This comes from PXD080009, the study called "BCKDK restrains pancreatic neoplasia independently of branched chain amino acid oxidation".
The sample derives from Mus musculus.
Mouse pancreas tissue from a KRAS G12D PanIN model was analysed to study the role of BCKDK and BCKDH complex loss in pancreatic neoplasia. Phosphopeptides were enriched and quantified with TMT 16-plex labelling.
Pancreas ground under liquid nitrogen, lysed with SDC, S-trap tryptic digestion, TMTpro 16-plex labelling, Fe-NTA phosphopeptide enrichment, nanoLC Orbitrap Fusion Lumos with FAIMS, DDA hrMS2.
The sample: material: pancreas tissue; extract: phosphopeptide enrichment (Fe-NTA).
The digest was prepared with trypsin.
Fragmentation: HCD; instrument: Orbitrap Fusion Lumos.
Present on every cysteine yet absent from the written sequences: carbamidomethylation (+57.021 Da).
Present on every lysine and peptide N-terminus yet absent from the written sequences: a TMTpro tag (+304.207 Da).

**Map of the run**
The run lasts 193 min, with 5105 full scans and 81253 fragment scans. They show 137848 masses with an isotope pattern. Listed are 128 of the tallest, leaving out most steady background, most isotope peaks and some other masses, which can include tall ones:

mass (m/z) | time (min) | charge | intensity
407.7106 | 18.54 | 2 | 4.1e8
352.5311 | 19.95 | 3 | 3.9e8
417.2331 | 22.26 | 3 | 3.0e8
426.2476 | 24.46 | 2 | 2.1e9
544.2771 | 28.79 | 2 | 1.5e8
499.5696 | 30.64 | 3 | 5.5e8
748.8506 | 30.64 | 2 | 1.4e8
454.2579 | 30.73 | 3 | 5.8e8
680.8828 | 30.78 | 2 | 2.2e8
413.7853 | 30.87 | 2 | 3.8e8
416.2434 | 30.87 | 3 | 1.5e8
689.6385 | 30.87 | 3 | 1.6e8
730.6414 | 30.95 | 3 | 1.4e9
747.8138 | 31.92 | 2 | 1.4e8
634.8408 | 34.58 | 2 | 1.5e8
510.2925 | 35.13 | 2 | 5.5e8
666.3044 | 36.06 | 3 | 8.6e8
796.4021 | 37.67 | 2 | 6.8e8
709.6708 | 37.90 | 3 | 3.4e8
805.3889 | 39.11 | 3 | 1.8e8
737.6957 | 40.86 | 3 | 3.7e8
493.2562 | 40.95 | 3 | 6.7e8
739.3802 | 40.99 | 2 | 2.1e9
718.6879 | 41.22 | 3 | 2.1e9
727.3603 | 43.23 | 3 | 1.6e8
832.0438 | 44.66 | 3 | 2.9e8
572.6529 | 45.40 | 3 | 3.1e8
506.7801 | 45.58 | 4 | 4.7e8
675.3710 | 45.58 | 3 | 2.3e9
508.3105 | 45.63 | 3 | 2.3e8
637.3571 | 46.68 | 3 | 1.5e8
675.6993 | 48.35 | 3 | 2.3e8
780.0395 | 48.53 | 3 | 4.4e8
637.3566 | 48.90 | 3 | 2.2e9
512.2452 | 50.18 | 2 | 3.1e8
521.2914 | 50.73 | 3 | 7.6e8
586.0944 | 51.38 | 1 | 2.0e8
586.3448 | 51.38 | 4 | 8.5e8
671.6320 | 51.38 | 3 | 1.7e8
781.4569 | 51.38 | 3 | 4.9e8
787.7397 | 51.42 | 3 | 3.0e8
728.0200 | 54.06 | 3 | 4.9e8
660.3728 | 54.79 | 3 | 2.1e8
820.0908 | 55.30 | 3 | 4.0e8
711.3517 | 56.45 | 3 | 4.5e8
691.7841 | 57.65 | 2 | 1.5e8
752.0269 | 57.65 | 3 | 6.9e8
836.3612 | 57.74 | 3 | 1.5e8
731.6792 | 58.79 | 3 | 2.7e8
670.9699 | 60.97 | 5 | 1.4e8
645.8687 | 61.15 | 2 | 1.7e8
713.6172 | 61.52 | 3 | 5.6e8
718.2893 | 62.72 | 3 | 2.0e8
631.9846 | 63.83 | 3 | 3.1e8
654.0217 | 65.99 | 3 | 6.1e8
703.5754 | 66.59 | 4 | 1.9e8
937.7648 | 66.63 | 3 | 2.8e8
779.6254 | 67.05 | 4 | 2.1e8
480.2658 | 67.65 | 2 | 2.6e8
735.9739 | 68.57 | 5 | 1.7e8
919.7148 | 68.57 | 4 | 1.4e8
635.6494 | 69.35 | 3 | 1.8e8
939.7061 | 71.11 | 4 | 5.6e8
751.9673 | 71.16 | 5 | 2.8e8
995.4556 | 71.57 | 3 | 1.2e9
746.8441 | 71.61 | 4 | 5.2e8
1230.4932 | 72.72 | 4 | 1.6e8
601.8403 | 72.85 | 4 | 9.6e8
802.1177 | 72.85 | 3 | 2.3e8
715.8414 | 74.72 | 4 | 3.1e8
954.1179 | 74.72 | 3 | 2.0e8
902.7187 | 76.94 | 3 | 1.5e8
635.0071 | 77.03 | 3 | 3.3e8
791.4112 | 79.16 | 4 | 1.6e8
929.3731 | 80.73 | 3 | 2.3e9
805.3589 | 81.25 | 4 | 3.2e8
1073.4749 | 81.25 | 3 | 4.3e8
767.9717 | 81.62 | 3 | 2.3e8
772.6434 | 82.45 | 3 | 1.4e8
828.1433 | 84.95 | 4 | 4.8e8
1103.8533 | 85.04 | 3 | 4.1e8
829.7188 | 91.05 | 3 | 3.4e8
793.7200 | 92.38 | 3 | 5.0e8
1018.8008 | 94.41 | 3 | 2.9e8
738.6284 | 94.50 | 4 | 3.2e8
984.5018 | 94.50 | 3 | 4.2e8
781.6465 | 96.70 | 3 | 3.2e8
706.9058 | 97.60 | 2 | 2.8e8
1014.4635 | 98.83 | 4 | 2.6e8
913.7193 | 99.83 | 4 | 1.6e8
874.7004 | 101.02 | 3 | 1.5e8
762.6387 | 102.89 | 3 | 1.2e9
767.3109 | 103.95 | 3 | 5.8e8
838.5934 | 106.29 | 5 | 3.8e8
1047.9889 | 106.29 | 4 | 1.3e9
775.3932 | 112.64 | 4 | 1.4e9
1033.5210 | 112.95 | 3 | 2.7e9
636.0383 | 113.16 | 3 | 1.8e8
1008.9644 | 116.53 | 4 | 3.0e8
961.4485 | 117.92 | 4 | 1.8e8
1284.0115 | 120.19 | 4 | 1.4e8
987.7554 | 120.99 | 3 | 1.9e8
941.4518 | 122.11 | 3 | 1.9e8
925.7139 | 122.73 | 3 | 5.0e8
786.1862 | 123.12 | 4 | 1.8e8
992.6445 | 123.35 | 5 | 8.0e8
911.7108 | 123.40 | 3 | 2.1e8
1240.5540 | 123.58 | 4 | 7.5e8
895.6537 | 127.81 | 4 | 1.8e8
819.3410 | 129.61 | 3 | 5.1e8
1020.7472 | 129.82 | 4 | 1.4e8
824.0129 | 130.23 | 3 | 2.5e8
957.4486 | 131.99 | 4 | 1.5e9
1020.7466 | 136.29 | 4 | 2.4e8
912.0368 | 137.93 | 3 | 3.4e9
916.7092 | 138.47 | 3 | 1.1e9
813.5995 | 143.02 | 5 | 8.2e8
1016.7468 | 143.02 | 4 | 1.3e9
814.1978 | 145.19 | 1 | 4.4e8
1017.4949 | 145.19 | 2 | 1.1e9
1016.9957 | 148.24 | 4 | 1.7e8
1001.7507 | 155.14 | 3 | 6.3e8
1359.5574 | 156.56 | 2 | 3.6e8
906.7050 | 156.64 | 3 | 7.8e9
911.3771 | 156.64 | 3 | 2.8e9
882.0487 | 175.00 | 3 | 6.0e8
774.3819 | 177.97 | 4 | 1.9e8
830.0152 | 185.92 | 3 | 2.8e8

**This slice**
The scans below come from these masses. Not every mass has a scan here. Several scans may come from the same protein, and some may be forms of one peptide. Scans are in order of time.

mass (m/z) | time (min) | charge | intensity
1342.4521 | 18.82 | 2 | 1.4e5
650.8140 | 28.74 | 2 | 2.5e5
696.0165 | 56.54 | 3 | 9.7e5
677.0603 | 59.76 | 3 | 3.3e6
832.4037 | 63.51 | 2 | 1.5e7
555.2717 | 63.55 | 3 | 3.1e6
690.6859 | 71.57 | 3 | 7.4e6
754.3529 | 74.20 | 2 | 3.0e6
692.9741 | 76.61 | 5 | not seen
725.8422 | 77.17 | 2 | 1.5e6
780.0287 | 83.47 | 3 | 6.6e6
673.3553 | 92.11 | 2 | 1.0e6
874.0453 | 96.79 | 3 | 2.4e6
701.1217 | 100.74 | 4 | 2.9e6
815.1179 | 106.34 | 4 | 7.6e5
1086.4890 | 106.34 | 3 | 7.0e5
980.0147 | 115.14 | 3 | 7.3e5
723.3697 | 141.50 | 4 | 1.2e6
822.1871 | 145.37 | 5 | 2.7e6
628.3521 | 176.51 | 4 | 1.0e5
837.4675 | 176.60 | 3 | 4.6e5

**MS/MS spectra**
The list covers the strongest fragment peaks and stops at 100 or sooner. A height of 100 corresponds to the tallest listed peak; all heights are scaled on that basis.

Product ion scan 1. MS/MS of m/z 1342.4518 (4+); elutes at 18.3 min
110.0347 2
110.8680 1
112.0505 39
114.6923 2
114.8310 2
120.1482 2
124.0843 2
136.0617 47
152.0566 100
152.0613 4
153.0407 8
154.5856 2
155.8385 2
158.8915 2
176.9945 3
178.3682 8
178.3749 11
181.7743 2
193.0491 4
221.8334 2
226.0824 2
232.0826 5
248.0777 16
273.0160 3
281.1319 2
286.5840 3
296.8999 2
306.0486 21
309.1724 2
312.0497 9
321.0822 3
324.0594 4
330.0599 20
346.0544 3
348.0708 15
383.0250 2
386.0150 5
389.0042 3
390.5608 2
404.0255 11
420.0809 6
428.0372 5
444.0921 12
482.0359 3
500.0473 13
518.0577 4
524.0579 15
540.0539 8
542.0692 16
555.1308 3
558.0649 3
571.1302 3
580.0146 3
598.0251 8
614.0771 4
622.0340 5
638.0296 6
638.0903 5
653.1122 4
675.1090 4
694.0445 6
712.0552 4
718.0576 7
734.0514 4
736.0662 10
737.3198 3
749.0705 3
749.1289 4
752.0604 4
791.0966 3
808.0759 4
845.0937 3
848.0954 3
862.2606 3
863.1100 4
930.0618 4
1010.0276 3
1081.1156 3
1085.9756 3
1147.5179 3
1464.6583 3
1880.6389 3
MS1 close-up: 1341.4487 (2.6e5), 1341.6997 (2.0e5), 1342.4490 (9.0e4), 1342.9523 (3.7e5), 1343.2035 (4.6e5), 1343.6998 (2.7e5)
Labelled peaks: -
First choice: unidentified

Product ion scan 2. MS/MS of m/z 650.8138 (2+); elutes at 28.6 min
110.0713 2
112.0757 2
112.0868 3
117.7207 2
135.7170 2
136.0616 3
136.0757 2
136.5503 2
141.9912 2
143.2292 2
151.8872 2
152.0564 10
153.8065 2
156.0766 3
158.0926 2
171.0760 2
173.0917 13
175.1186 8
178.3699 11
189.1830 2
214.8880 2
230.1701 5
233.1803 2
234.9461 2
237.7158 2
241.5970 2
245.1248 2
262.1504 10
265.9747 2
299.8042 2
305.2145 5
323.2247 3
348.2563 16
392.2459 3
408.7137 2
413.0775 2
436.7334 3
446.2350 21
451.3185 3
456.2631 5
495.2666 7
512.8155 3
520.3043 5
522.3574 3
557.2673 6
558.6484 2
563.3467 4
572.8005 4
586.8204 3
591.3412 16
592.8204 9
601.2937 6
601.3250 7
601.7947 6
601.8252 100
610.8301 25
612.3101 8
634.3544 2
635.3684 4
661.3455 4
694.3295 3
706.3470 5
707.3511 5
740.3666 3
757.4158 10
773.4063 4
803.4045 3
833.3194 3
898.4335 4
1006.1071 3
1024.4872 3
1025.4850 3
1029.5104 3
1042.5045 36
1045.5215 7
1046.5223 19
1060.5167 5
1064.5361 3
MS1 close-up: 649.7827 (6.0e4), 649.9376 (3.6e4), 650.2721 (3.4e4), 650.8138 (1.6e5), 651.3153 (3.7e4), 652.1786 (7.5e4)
Labelled peaks: y1 +R = 175.1186 | y2 +S = 262.1504 | y4 +PS = 446.2350 | b1 +S = 392.2459 | b3 +AG = 520.3043 | b4 +A = 591.3412 | y1-NH3 = 158.0926 | y2-NH3 = 245.1248 | y6-H3PO4 = 612.3101 | y8-H3PO4 = 740.3666 | b6-H3PO4 = 757.4158 | a4 = 563.3467 | parent-H3PO4(2+) = 601.8252 | imm(R-NH3) = 112.0868 | cleaved tag = 305.2145
First choice: SAGAPS(+79.97)PSSR
ID confidence: 99%
Next best: none found

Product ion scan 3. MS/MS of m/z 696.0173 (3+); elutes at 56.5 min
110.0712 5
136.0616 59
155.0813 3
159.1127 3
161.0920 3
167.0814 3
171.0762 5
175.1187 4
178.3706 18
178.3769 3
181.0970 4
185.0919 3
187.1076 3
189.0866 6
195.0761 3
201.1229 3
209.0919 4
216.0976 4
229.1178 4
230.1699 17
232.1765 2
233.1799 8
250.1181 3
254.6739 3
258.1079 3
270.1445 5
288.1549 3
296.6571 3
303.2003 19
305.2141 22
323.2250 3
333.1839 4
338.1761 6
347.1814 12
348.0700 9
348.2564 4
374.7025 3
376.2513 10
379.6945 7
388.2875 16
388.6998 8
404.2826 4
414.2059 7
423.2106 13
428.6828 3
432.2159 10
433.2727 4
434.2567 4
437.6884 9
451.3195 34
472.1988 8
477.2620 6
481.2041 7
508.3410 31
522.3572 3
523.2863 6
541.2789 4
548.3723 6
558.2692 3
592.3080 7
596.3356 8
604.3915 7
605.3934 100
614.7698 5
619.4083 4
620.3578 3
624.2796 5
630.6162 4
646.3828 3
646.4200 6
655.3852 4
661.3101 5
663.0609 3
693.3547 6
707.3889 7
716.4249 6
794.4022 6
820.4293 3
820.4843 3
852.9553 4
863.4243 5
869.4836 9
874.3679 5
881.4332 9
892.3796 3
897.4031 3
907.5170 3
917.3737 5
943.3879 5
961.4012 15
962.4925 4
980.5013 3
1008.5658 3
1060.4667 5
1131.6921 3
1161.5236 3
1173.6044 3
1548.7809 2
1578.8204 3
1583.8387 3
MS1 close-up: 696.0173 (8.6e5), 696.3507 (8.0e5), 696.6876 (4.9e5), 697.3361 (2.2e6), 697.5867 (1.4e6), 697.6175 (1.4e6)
Labelled peaks: y1 +K = 451.3195 | y2 +G = 508.3410 | y2(2+) = 254.6739 | y3 +P = 605.3934 | y3(2+) = 303.2003 | y5 +SQ = 820.4843 | y6 +S = 907.5170 | y7 +T = 1008.5658 | b1 +A = 376.2513 | b2 +M(+15.99) = 523.2863 | b5 +S(+79.97)TT = 892.3796 | y4-NH3 = 716.4249 | b3-H3PO4 = 592.3080 | b4-H3PO4 = 693.3547 | b5-H3PO4 = 794.4022 | b5-H2O = 874.3679 | b6-H3PO4 = 881.4332 | b6-H2O = 961.4012 | b7-H3PO4 = 980.5013 | b7-H2O = 1060.4667 | b8-H2O = 1161.5236 | a1 = 348.2564 | internal-TSV-H2O = 270.1445 | internal-TSV = 288.1549 | cleaved tag = 305.2141
First choice: AM(+15.99)S(+79.97)TTSVTSSQPGK
ID confidence: 95%
Next best: none found

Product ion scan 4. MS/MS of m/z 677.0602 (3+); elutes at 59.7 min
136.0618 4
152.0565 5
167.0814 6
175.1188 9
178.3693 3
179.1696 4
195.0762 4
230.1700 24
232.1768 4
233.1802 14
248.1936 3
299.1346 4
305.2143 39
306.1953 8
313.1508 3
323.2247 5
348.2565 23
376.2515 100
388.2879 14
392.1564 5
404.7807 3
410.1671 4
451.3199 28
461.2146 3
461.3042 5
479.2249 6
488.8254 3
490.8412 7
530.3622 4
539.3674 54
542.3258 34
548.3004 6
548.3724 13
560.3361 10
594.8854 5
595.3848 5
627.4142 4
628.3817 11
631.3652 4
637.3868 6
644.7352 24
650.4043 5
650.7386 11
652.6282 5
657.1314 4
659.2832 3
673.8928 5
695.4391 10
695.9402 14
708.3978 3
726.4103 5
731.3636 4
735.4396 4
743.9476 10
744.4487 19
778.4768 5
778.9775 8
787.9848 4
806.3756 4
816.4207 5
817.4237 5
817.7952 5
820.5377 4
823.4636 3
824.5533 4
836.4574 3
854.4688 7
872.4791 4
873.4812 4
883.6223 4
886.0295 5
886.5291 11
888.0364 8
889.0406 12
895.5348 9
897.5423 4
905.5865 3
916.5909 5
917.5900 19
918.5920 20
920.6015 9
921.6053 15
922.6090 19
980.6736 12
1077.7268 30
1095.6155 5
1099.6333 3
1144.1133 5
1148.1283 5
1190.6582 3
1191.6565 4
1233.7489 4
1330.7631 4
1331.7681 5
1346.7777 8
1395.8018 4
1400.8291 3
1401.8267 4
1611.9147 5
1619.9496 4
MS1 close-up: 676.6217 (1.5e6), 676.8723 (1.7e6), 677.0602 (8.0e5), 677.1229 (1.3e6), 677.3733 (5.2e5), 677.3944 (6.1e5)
Labelled peaks: y1 +K = 451.3199 | y2 +K = 883.6223 | y3 +P = 980.6736 | y3(2+) = 490.8412 | y4 +P = 1077.7268 | y4(2+) = 539.3674 | y7(2+) +PSQ = 695.4391 | b1 +A = 376.2515 | y5-NH3(2+) = 594.8854 | y9-H3PO4(2+) = 778.4768 | b3-H3PO4 = 542.3258 | b5-H3PO4 = 726.4103 | b5-H2O = 806.3756 | b6-H3PO4 = 854.4688 | a1 = 348.2565 | internal-PSQ = 313.1508 | internal-PPK = 627.4142 | cleaved tag = 305.2143 | y5-NH3(2+) iso1 = 595.3848 | y7(2+) iso1 = 695.9402 | y9-H3PO4(2+) iso1 = 778.9775
First choice: APS(+79.97)PSQPPKK
ID confidence: 90%
Next best: APSPS(+79.97)QPPKK [5%]

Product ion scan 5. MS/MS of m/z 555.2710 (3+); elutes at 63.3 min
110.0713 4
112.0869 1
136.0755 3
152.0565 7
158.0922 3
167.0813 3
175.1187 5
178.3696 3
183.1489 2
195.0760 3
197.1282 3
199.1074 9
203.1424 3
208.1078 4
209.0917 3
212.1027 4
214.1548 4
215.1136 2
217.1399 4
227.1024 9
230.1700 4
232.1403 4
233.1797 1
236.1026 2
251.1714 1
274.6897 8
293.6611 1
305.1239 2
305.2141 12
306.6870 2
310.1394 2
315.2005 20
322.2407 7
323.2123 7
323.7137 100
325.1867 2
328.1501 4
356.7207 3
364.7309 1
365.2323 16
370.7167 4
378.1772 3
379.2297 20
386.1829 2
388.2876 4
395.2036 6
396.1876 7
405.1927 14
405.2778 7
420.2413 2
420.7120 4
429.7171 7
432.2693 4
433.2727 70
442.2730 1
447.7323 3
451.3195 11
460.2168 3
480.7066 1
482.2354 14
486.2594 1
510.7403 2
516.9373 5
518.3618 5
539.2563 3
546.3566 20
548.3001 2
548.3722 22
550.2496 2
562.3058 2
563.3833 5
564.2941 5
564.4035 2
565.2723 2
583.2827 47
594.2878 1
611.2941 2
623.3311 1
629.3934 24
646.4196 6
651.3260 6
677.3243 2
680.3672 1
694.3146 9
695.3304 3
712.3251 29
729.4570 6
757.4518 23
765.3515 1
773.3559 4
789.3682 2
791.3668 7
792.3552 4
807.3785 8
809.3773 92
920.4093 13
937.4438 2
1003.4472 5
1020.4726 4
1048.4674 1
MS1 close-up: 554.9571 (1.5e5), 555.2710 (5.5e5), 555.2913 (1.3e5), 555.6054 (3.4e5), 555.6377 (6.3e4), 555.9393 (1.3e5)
Labelled peaks: y1 +R = 175.1187 | y2 +G = 232.1403 | y3 +Y = 395.2036 | y4 +S = 482.2354 | y5 +T = 583.2827 | y6 +E = 712.3251 | y7 +P = 809.3773 | y7(2+) = 405.1927 | y8 +Q = 937.4438 | b1 +Q = 433.2727 | b2 +L = 546.3566 | y1-NH3 = 158.0922 | y2-NH3 = 215.1136 | y3-NH3 = 378.1772 | y5-H2O = 565.2723 | y6-H2O = 694.3146 | y7-H2O = 791.3668 | y7-NH3 = 792.3552 | y7-H2O(2+) = 396.1876 | y8-NH3 = 920.4093 | y8-H2O(2+) = 460.2168 | y9-H3PO4 = 1020.4726 | y9-H3PO4(2+) = 510.7403 | b3-H3PO4 = 629.3934 | b4-H3PO4 = 757.4518 | a1 = 405.2778 | a2 = 518.3618 | internal-PE-CO = 199.1074 | internal-PE-H2O = 209.0917 | internal-PE = 227.1024 | internal-PET-H2O = 310.1394 | internal-PET = 328.1501 | imm(R-NH3) = 112.0869 | imm(Y) = 136.0755 | cleaved tag = 305.2141
First choice: QLT(+79.97)QPETSYGR
ID confidence: 99%
Next best: none found

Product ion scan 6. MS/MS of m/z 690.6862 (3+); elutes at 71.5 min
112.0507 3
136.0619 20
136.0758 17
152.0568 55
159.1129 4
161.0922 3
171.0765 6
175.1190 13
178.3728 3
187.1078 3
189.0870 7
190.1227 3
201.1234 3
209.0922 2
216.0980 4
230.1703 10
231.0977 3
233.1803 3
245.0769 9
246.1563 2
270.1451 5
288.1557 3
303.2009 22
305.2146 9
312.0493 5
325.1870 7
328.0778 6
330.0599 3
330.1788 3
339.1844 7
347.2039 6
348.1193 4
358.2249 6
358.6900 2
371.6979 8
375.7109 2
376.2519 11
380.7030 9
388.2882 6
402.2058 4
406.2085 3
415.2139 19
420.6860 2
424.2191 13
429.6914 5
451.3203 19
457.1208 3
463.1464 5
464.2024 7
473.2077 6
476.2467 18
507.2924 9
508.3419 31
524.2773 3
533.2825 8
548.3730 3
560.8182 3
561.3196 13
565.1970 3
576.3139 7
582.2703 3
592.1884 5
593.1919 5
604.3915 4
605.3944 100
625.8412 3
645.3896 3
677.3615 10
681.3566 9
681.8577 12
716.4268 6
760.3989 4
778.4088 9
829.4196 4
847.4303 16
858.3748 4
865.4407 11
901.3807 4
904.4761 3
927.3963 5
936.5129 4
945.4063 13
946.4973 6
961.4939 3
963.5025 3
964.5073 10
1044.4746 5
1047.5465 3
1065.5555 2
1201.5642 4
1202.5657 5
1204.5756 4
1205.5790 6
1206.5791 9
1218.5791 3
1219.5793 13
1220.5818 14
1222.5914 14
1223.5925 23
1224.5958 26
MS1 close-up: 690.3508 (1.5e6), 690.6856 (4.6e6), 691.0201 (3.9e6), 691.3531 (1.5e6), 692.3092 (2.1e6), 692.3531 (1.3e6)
Against scan 3, this peptide measures about 15.99 Da lighter. The peaks in common include scan 3's b1, y1, y2, y3 and y3(2+). Shifted by that mass: scan 3's b2 to 507.2924.
Labelled peaks: y1 +K = 451.3203 | y2 +G = 508.3419 | y3 +P = 605.3944 | y3(2+) = 303.2009 | b1 +A = 376.2519 | b2 +M = 507.2924 | y4-NH3 = 716.4268 | b3-H3PO4 = 576.3139 | b4-H3PO4 = 677.3615 | b5-H3PO4 = 778.4088 | b5-H2O = 858.3748 | b6-H3PO4 = 865.4407 | b6-H2O = 945.4063 | b7-H3PO4 = 964.5073 | b7-H2O = 1044.4746 | b8-H3PO4 = 1065.5555 | internal-TSV-H2O = 270.1451 | internal-TSV = 288.1557 | cleaved tag = 305.2146
First choice: AMS(+79.97)TTSVTSSQPGK
ID confidence: 90%
Next best: AMST(+79.97)TSVTSSQPGK [5%]

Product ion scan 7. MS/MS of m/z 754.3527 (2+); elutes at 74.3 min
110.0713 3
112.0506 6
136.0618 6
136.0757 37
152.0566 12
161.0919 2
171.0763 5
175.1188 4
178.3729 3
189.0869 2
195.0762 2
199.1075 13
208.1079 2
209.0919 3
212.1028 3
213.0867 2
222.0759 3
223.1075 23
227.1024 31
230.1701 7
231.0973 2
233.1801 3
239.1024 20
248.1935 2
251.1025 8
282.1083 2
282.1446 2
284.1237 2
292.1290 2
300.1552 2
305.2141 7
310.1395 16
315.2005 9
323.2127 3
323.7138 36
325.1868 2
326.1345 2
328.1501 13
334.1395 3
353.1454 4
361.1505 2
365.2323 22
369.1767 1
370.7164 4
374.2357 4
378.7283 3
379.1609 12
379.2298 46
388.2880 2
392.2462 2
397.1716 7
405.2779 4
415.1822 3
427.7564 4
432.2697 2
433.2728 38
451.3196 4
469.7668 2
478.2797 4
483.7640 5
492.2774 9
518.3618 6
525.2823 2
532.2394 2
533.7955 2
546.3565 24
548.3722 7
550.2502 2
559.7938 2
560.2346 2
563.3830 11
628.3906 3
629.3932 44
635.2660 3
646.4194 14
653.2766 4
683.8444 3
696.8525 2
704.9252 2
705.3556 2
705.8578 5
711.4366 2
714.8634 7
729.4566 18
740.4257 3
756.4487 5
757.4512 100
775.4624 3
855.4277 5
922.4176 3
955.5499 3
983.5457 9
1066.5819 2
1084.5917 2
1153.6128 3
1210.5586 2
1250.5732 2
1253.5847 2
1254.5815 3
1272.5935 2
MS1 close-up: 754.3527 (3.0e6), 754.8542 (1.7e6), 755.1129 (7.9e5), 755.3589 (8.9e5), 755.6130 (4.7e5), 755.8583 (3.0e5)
Compared with scan 5, this peptide measures about 156.10 Da lighter. The peaks in common include that scan's b1 and b2. Shifted by that mass: scan 5's y3 to 239.1024 (y2 here), y4 to 326.1345 (y3 here), y7 to 653.2766 (y6 here).
Labelled peaks: y2 +YG = 239.1024 | y3 +S = 326.1345 | y6 +PET = 653.2766 | b1 +Q = 433.2728 | b2 +L = 546.3565 | b4 +T(+79.97)Q = 855.4277 | y6-H2O = 635.2660 | b3-H3PO4 = 629.3932 | b4-H3PO4 = 757.4512 | b6-H3PO4 = 983.5457 | b7-H3PO4 = 1084.5917 | a1 = 405.2779 | a2 = 518.3618 | internal-PET-H2O = 310.1395 | internal-PET = 328.1501 | internal-PETS = 415.1822 | imm(Y) = 136.0757 | cleaved tag = 305.2141
First choice: QLT(+79.97)QPETSYG
ID confidence: 99%
Next best: none found

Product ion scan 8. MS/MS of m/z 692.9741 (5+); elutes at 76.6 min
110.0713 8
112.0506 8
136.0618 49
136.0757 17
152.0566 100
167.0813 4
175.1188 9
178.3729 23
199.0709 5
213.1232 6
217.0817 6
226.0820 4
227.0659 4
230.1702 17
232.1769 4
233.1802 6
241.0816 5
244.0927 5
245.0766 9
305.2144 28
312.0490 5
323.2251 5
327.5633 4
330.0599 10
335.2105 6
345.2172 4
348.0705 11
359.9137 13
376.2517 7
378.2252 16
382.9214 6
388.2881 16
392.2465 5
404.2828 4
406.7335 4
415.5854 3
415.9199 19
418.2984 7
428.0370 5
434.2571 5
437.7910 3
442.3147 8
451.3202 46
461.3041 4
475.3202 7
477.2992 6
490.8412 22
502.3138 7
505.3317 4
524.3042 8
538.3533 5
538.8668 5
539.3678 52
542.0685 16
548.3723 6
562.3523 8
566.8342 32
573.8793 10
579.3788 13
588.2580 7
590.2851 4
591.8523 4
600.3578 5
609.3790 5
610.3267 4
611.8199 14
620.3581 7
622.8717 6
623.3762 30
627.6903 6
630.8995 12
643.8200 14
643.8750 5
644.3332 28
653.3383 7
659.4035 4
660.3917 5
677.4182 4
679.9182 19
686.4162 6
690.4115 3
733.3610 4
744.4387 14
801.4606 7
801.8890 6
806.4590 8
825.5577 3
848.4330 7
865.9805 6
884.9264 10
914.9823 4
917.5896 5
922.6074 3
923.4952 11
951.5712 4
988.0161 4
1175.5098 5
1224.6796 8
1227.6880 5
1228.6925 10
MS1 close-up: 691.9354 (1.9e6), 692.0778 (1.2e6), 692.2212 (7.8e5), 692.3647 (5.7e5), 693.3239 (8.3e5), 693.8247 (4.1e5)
Labelled peaks: y1 +K = 451.3202 | y2(2+) +K = 442.3147 | y3(2+) +P = 490.8412 | y3(3+) = 327.5633 | y4(2+) +P = 539.3678 | y4(3+) = 359.9137 | y5(2+) +S(+79.97) = 622.8717 | b2(2+) +HK = 437.7910 | b3(2+) +E = 502.3138 | b3(3+) = 335.2105 | b4(2+) +E = 566.8342 | b4(3+) = 378.2252 | b5(2+) +L = 623.3762 | b5(3+) = 415.9199 | b6(2+) +L = 679.9182 | b7(2+) +E = 744.4387 | b8(2+) +N = 801.4606 | b9(2+) +E = 865.9805 | b10(2+) +D = 923.4952 | b11(2+) +E = 988.0161 | y5-H3PO4(2+) = 573.8793 | y6-H3PO4(2+) = 630.8995 | b10-NH3(2+) = 914.9823 | imm(H) = 110.0713 | cleaved tag = 305.2144
First choice: HKEELLENEDEQNS(+79.97)PPKK
ID confidence: 99%
Next best: none found

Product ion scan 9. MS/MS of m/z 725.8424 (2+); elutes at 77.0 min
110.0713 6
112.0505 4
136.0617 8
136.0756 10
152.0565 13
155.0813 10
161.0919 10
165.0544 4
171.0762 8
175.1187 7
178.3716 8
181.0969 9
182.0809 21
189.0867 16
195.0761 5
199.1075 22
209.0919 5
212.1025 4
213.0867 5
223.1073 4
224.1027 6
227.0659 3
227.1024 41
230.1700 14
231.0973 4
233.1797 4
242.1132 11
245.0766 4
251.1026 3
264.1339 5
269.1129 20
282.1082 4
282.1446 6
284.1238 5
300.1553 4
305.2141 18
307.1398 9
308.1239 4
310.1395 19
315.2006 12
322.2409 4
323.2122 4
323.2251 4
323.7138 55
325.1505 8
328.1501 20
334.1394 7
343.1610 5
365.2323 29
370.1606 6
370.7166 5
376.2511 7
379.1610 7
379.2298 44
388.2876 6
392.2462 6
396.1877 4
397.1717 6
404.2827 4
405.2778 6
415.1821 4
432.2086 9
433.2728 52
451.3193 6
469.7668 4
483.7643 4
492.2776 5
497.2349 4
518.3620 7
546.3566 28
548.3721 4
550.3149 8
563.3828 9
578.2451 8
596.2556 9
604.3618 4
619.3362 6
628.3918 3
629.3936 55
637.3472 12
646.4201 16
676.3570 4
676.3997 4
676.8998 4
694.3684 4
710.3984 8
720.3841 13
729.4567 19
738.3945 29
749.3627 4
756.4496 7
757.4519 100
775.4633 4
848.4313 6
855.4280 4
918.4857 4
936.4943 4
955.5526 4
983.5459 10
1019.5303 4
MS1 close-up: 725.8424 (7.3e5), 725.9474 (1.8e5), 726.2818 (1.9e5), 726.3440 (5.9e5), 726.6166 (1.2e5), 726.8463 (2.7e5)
Against scan 7, this peptide measures about 57.02 Da lighter. Shared peaks include that scan's b1, b2 and b4. Moved by the same mass: that scan's y2 to 182.0809 (y1 here), y3 to 269.1129 (y2 here), y6 to 596.2556 (y5 here).
Labelled peaks: y1 +Y = 182.0809 | y2 +S = 269.1129 | y3 +T = 370.1606 | y5 +PE = 596.2556 | b1 +Q = 433.2728 | b2 +L = 546.3566 | b4 +T(+79.97)Q = 855.4280 | y2-H2O = 251.1026 | y5-H2O = 578.2451 | b3-H3PO4 = 629.3936 | b4-H3PO4 = 757.4519 | b6-H3PO4 = 983.5459 | a1 = 405.2778 | a2 = 518.3620 | internal-PET-H2O = 310.1395 | internal-PET = 328.1501 | internal-PETS = 415.1821 | imm(Y) = 136.0756 | cleaved tag = 305.2141
First choice: QLT(+79.97)QPETSY
ID confidence: 99%
Next best: none found

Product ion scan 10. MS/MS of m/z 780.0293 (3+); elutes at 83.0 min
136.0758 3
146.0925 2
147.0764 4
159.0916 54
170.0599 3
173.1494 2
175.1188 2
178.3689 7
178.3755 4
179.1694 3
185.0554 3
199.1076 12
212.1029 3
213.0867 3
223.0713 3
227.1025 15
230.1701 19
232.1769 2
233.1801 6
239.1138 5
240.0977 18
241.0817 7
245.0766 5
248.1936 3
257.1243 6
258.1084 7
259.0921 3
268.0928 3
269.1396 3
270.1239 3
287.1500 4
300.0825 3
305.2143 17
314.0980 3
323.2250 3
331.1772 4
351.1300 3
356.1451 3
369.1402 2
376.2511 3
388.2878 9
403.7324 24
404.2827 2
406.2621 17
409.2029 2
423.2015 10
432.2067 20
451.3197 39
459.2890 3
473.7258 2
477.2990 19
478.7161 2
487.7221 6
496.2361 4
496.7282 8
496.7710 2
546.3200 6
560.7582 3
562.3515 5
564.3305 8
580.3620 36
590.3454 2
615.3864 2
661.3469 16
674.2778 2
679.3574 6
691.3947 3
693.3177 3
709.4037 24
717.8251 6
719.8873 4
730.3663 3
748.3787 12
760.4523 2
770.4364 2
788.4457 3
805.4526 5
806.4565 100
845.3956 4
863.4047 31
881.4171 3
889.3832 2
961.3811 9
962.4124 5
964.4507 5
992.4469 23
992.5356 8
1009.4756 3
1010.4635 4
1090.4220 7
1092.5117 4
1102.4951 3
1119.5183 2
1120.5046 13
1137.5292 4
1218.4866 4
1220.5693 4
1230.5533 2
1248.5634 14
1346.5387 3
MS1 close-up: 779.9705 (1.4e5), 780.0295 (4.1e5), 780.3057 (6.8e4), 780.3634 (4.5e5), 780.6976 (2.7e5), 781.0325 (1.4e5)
Labelled peaks: y1 +K = 451.3197 | y2 +E = 580.3620 | y3 +E = 709.4037 | y4 +P = 806.4565 | y4(2+) = 403.7324 | y5 +W = 992.5356 | y5(2+) = 496.7710 | b1 +T = 406.2621 | b2 +A = 477.2990 | b3 +S = 564.3305 | b4 +D = 679.3574 | b6 +S(+79.97)D = 961.3811 | b7 +E = 1090.4220 | b8 +Q = 1218.4866 | b9 +Q = 1346.5387 | y2-H2O = 562.3515 | y3-H2O = 691.3947 | y4-H2O = 788.4457 | b2-H2O = 459.2890 | b3-H2O = 546.3200 | b4-H2O = 661.3469 | b5-H3PO4 = 748.3787 | b6-H3PO4 = 863.4047 | b7-H3PO4 = 992.4469 | b8-H3PO4 = 1120.5046 | b9-H3PO4 = 1248.5634 | internal-PE-CO = 199.1076 | internal-PE = 227.1025 | internal-EQ-H2O = 240.0977 | internal-EE-H2O = 241.0817 | internal-DE = 245.0766 | internal-QQ = 257.1243 | internal-EQ = 258.1084 | internal-EE = 259.0921 | internal-PEE = 356.1451 | imm(W) = 159.0916 | cleaved tag = 305.2143
First choice: TASDS(+79.97)DEQQWPEEK
ID confidence: 98%
Next best: none found

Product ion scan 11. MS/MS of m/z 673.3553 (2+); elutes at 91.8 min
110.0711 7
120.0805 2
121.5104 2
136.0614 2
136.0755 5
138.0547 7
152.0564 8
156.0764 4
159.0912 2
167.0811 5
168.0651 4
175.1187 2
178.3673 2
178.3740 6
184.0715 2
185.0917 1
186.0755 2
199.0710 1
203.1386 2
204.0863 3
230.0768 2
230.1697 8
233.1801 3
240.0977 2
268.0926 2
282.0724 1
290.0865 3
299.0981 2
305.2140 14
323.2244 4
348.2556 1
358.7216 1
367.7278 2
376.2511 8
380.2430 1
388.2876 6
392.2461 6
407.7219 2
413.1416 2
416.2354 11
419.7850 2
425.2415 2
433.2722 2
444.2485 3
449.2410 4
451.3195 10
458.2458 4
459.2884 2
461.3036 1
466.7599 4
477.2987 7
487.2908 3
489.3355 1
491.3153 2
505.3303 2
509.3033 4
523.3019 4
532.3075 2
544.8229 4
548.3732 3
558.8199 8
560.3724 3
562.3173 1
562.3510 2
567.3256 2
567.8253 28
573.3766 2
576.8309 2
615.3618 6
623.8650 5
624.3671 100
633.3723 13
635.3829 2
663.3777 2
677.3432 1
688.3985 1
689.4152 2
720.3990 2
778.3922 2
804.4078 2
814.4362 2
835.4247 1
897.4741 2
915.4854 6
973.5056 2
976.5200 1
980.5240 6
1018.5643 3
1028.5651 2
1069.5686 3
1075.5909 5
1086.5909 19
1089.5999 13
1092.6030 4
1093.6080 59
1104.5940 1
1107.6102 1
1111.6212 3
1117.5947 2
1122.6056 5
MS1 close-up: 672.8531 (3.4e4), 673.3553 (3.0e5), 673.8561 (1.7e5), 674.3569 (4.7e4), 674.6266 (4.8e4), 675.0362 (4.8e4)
Labelled peaks: y2 +AI = 203.1386 | y6 = 688.3985 | b1 +S = 392.2461 | b2 +V = 491.3153 | b4-H3PO4(2+) = 358.7216 | b5-H3PO4(2+) = 416.2354 | b6-H3PO4(2+) = 466.7599 | b7-H3PO4(2+) = 523.3019 | b8-H3PO4(2+) = 558.8199 | parent-H3PO4(2+) = 624.3671 | cleaved tag = 305.2140
First choice: SVS(+79.97)RDTIAI
ID confidence: 65%
Next best: SVSRDT(+79.97)IAI [25%]

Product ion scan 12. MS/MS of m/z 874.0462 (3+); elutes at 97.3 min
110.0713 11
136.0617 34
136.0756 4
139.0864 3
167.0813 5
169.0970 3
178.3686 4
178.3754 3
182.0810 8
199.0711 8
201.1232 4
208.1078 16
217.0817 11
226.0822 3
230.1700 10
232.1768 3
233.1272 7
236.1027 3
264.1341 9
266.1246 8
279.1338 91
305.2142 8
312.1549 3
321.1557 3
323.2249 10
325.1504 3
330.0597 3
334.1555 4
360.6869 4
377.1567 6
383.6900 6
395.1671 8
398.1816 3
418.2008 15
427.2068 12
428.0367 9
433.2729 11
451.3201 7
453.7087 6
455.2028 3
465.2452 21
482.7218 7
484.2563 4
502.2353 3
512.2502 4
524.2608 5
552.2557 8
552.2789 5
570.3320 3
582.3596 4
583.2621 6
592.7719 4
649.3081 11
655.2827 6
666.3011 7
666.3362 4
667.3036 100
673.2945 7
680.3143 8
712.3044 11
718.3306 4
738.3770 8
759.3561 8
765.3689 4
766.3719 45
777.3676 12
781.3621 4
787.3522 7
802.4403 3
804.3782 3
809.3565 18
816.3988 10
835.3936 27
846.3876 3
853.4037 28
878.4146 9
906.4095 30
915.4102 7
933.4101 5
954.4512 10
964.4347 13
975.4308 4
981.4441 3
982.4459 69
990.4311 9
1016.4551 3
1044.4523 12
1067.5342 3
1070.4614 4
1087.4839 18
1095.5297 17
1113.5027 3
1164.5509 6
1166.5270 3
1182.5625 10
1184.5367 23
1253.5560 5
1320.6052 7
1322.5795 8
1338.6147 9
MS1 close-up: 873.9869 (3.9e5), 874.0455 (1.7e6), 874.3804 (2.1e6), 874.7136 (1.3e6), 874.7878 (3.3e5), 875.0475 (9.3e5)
Labelled peaks: y1 +Y = 182.0810 | y2 +P = 279.1338 | y5 +HQE = 673.2945 | y7 +PY = 933.4101 | y8 +G = 990.4311 | y9 +P = 1087.4839 | y10 +P = 1184.5367 | y10(2+) = 592.7719 | b1 +C = 465.2452 | b2 +S = 552.2789 | b3 +D = 667.3036 | b4 +V = 766.3719 | b5 +S = 853.4037 | b6 +E = 982.4459 | b7 +L = 1095.5297 | b8 +S = 1182.5625 | y5-H2O = 655.2827 | y9-NH3 = 1070.4614 | y10-H2O = 1166.5270 | y11-H3PO4 = 1253.5560 | b5-H2O = 835.3936 | b6-H2O = 964.4347 | b8-H2O = 1164.5509 | b10-H3PO4 = 1338.6147 | a4 = 738.3770 | a6 = 954.4512 | a7 = 1067.5342 | internal-SE-H2O = 199.0711 | internal-LS = 201.1232 | internal-SE = 217.0817 | internal-HQ = 266.1246 | internal-HQE-H2O = 377.1567 | internal-HQE = 395.1671 | internal-PYH = 398.1816 | internal-GPYH = 455.2028 | internal-PPGPY = 512.2502 | internal-PGPYH = 552.2557 | internal-PPGPYH = 649.3081 | internal-PGPYHQ = 680.3143 | imm(H) = 110.0713 | imm(Y) = 136.0756 | cleaved tag = 305.2142
First choice: CSDVSELSSS(+79.97)PPGPYHQEPY
ID confidence: 90%
Next best: CSDVSELSS(+79.97)SPPGPYHQEPY [5%]

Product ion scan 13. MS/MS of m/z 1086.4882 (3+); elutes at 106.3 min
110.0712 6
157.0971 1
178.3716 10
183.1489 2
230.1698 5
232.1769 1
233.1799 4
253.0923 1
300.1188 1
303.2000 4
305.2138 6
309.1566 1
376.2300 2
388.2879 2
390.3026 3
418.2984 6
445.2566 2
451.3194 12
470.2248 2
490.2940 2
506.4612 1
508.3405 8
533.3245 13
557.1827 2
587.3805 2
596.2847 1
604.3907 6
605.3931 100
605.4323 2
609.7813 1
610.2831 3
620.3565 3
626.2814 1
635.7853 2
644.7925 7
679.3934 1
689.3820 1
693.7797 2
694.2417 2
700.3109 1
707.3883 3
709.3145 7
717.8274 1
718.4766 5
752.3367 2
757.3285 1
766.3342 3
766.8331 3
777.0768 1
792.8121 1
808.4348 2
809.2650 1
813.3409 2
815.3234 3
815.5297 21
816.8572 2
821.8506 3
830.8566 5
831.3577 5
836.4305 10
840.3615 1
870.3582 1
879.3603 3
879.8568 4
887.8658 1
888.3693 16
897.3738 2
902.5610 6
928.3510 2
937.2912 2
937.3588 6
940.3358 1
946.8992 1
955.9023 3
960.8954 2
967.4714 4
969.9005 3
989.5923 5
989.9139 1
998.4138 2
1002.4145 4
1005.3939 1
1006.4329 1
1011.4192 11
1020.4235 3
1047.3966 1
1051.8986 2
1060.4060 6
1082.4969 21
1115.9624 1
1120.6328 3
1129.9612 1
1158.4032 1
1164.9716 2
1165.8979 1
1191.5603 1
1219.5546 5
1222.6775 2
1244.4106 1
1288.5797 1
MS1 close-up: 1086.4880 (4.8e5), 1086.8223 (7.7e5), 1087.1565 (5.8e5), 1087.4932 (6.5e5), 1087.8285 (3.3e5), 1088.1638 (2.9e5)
Labelled peaks: y1 +K = 451.3194 | y2 +G = 508.3405 | y3 +P = 605.3931 | y3(2+) = 303.2000 | y4 +L = 718.4766 | y5 +P = 815.5297 | y6 +S = 902.5610 | y7 +S = 989.5923 | y8 +M = 1120.6328 | b1 +L = 418.2984 | b2 +D = 533.3245 | b3 +S = 620.3565 | b4 +S = 707.3883 | b5 +E = 836.4305 | b6 +M = 967.4714 | b7 +D = 1082.4969 | b8 +H = 1219.5546 | b8(2+) = 610.2831 | b9(2+) +S(+79.97) = 693.7797 | b11(2+) +EN = 815.3234 | b13(2+) +ED = 937.3588 | y3-H2O = 587.3805 | b4-H2O = 689.3820 | b9-H3PO4 = 1288.5797 | b9-H3PO4(2+) = 644.7925 | b10-H3PO4(2+) = 709.3145 | b11-H3PO4(2+) = 766.3342 | b12-H3PO4(2+) = 830.8566 | b13-H3PO4(2+) = 888.3693 | b13-H2O(2+) = 928.3510 | b14-H3PO4(2+) = 969.9005 | b15-H3PO4(2+) = 1020.4235 | b15-H2O(2+) = 1060.4060 | a1 = 390.3026 | a4 = 679.3934 | a5 = 808.4348 | a8 = 1191.5603 | internal-DH = 253.0923 | imm(H) = 110.0712 | cleaved tag = 305.2138 | b11-H3PO4(2+) iso1 = 766.8331 | b12-H3PO4(2+) iso1 = 831.3577
First choice: LDSSEMDHS(+79.97)ENEDYTMSSPLPGK
ID confidence: 99%
Next best: none found

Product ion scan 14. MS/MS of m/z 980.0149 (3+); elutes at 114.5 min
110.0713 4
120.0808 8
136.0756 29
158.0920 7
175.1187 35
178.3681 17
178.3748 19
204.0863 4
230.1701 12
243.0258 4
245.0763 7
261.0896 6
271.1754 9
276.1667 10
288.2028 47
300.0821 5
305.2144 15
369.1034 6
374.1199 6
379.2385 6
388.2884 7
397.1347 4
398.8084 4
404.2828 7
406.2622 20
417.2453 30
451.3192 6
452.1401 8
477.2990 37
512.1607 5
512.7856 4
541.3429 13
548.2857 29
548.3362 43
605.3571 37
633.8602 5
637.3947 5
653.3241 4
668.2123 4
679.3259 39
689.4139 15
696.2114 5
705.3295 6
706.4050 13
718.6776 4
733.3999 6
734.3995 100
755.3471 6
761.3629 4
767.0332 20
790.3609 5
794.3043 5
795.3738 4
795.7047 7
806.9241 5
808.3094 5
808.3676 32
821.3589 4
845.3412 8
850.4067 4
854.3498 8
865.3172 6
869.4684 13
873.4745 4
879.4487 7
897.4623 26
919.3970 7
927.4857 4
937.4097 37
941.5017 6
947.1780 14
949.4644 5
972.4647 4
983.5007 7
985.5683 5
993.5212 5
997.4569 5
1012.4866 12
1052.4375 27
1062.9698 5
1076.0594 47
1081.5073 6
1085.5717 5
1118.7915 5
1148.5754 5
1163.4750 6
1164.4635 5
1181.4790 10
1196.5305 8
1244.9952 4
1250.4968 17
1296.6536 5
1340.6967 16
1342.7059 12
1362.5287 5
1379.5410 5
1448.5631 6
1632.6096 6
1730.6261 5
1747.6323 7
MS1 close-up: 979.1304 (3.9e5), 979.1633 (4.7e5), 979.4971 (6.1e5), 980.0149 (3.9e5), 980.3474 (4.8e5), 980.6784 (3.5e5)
Labelled peaks: y1 +R = 175.1187 | y2 +I = 288.2028 | y3 +E = 417.2453 | y4 +M = 548.2857 | y5 +M = 679.3259 | y6 +E = 808.3676 | y7 +E = 937.4097 | y8 +D = 1052.4375 | y9 +E = 1181.4790 | b1 +T = 406.2622 | b2 +A = 477.2990 | b3 +A = 548.3362 | b4 +G = 605.3571 | b5 +E = 734.3995 | b6 +Y = 897.4623 | b7 +D = 1012.4866 | y1-NH3 = 158.0920 | y2-NH3 = 271.1754 | y6-H2O = 790.3609 | y7-H2O = 919.3970 | y9-H2O = 1163.4750 | y9-NH3 = 1164.4635 | y10-H3PO4 = 1250.4968 | y11-H3PO4 = 1379.5410 | b6-H2O = 879.4487 | b8-H3PO4 = 1081.5073 | b9-H3PO4 = 1196.5305 | a5 = 706.4050 | a6 = 869.4684 | internal-ED = 245.0763 | internal-EM = 261.0896 | internal-EDE = 374.1199 | imm(Y) = 136.0756 | cleaved tag = 305.2144
First choice: TAAGEYDS(+79.97)DS(+79.97)ES(+79.97)EDEEMMEIR
ID confidence: 98%
Next best: none found

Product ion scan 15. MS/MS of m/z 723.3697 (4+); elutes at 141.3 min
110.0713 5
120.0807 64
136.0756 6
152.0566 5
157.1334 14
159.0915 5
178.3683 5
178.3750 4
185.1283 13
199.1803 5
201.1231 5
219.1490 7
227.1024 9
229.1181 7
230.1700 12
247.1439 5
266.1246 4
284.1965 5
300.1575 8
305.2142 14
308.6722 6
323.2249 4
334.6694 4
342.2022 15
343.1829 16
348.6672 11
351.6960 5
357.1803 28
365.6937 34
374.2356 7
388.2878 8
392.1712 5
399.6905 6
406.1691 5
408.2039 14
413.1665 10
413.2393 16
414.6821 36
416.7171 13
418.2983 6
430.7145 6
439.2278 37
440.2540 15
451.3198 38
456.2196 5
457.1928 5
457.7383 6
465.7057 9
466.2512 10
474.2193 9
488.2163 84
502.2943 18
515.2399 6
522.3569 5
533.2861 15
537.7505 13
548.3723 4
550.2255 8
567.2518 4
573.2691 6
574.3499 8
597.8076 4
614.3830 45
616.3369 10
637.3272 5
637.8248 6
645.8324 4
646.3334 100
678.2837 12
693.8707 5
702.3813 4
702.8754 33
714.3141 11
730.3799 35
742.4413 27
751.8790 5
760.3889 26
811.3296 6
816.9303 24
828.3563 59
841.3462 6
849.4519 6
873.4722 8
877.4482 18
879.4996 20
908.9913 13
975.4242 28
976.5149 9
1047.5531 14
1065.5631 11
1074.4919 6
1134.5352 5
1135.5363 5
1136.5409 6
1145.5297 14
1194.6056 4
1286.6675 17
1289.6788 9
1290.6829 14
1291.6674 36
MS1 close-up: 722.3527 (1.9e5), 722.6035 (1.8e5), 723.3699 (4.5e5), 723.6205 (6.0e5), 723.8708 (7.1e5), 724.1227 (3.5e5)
Labelled peaks: y1 +K = 451.3198 | y2 +Y = 614.3830 | y3 +Q = 742.4413 | y4 +H = 879.4996 | y4(2+) = 440.2540 | y6 +GE = 1065.5631 | y6(2+) = 533.2861 | y7 +E = 1194.6056 | y7(2+) = 597.8076 | y8 +P = 1291.6674 | y8(2+) = 646.3334 | y9(2+) +L = 702.8754 | y10(2+) +D = 760.3889 | y11(2+) +L = 816.9303 | y12(2+) +I = 873.4722 | y13(2+) +A = 908.9913 | b3 +S(+79.97)QN = 714.3141 | b4 +N = 828.3563 | b5 +F = 975.4242 | b6 +V = 1074.4919 | b7 +A = 1145.5297 | y8-H2O(2+) = 637.3272 | y8-NH3(2+) = 637.8248 | y9-H2O(2+) = 693.8707 | y10-NH3(2+) = 751.8790 | b2-H3PO4 = 502.2943 | b3-H3PO4 = 616.3369 | b4-H3PO4 = 730.3799 | b4-NH3 = 811.3296 | b5-H3PO4 = 877.4482 | b6-H3PO4 = 976.5149 | b7-H3PO4 = 1047.5531 | internal-AI-CO = 157.1334 | internal-AI = 185.1283 | internal-LD-CO = 201.1231 | internal-FV-CO = 219.1490 | internal-PE = 227.1024 | internal-LD = 229.1181 | internal-FV = 247.1439 | internal-HQ = 266.1246 | internal-VAI = 284.1965 | internal-ILD = 342.2022 | internal-PEGE = 413.1665 | internal-AILD = 413.2393 | internal-PEGEH = 550.2255 | internal-PEGEHQ = 678.2837 | imm(H) = 110.0713 | imm(F) = 120.0807 | imm(Y) = 136.0756 | cleaved tag = 305.2142
First choice: S(+79.97)QNNFVAILDLPEGEHQYK
ID confidence: 99%
Next best: none found

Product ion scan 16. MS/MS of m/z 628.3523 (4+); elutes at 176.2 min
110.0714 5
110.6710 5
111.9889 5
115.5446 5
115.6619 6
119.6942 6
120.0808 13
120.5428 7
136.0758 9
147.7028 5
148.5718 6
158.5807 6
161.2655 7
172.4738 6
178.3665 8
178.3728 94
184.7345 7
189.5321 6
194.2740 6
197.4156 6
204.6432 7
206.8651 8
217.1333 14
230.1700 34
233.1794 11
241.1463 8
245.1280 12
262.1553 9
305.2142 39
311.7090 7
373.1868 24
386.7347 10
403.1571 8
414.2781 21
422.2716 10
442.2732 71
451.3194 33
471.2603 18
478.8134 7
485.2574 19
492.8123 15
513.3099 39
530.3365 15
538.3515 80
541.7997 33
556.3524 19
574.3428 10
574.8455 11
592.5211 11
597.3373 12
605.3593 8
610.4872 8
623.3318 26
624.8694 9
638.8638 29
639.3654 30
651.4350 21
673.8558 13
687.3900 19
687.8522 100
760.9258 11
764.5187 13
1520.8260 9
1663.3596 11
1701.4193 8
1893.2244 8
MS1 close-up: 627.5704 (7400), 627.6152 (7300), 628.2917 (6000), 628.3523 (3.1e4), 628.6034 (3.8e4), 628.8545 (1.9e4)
Labelled peaks: y1 +K = 451.3194 | y2 +S = 538.3515 | y3 +L = 651.4350 | y4 +L = 764.5187 | b5(2+) = 485.2574 | b6(2+) +I = 541.7997 | b7(2+) +Y = 623.3318 | b8(2+) +E = 687.8522 | b4-H3PO4(2+) = 386.7347 | b6-H3PO4(2+) = 492.8123 | b7-H3PO4(2+) = 574.3428 | b8-H3PO4(2+) = 638.8638 | b9-H3PO4(2+) = 687.3900 | b10-H3PO4(2+) = 760.9258 | internal-PFQ = 373.1868 | imm(F) = 120.0808 | imm(Y) = 136.0758 | cleaved tag = 305.2142 | b7-H3PO4(2+) iso1 = 574.8455 | b8-H3PO4(2+) iso1 = 639.3654
First choice: RLS(+79.97)EVIYEPFQLLSK
ID confidence: 99%
Next best: none found

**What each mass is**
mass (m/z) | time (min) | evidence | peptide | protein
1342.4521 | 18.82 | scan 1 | unknown | -
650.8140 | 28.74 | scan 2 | SAGAPS(+79.97)PSSR | Dbnl
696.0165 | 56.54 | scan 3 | AM(+15.99)S(+79.97)TTSVTSSQPGK | Dbnl
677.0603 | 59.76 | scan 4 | APS(+79.97)PSQPPKK (site uncertain) | Pds5b
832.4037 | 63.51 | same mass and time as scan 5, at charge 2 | QLT(+79.97)QPETSYGR | Dbnl
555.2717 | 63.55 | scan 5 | QLT(+79.97)QPETSYGR | Dbnl
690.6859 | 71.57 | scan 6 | AMS(+79.97)TTSVTSSQPGK (site uncertain) | Dbnl
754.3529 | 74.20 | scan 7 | QLT(+79.97)QPETSYG | Dbnl
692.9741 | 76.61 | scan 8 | HKEELLENEDEQNS(+79.97)PPKK | Pds5b
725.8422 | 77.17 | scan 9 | QLT(+79.97)QPETSY | Dbnl
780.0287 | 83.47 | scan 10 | TASDS(+79.97)DEQQWPEEK | Pds5b
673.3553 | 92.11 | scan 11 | SVS(+79.97)RDTIAI (site uncertain) | Tex2
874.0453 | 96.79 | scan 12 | CSDVSELSSS(+79.97)PPGPYHQEPY (site uncertain) | Prkab1
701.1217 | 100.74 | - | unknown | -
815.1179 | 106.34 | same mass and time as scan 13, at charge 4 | LDSSEMDHS(+79.97)ENEDYTMSSPLPGK | Pds5b
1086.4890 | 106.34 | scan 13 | LDSSEMDHS(+79.97)ENEDYTMSSPLPGK | Pds5b
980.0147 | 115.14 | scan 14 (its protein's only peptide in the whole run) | TAAGEYDS(+79.97)DS(+79.97)ES(+79.97)EDEEMMEIR | Gtpbp4 (rests on one peptide)
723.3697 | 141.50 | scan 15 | S(+79.97)QNNFVAILDLPEGEHQYK | Prkab1
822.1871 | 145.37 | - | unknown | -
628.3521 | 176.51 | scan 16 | RLS(+79.97)EVIYEPFQLLSK | Tex2
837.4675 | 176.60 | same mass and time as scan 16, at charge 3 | RLS(+79.97)EVIYEPFQLLSK | Tex2

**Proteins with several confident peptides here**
- Scans 2, 3, 5, 6, 7 and 9: 5 peptides of Drebrin-like protein (Dbnl, Q62418). These scans cover residues 230-239, 275-288 and 297-307 of its 436 residues.
- Scans 4, 8, 10 and 13: 4 peptides of Sister chromatid cohesion protein PDS5 homolog B (Pds5b, Q4VA53). These scans cover residues 1174-1196, 1253-1266, 1268-1285 and 1379-1388 of its 1446 residues.
- Scans 11 and 16: 2 peptides of Testis-expressed protein 2 (Tex2, Q6ZPJ0). These scans cover residues 28-36 and 292-306 of its 1128 residues.
- Scans 12 and 15: 2 peptides of 5'-AMP-activated protein kinase subunit beta-1 (Prkab1, Q9R078). These scans cover residues 108-126 and 173-192 of its 270 residues.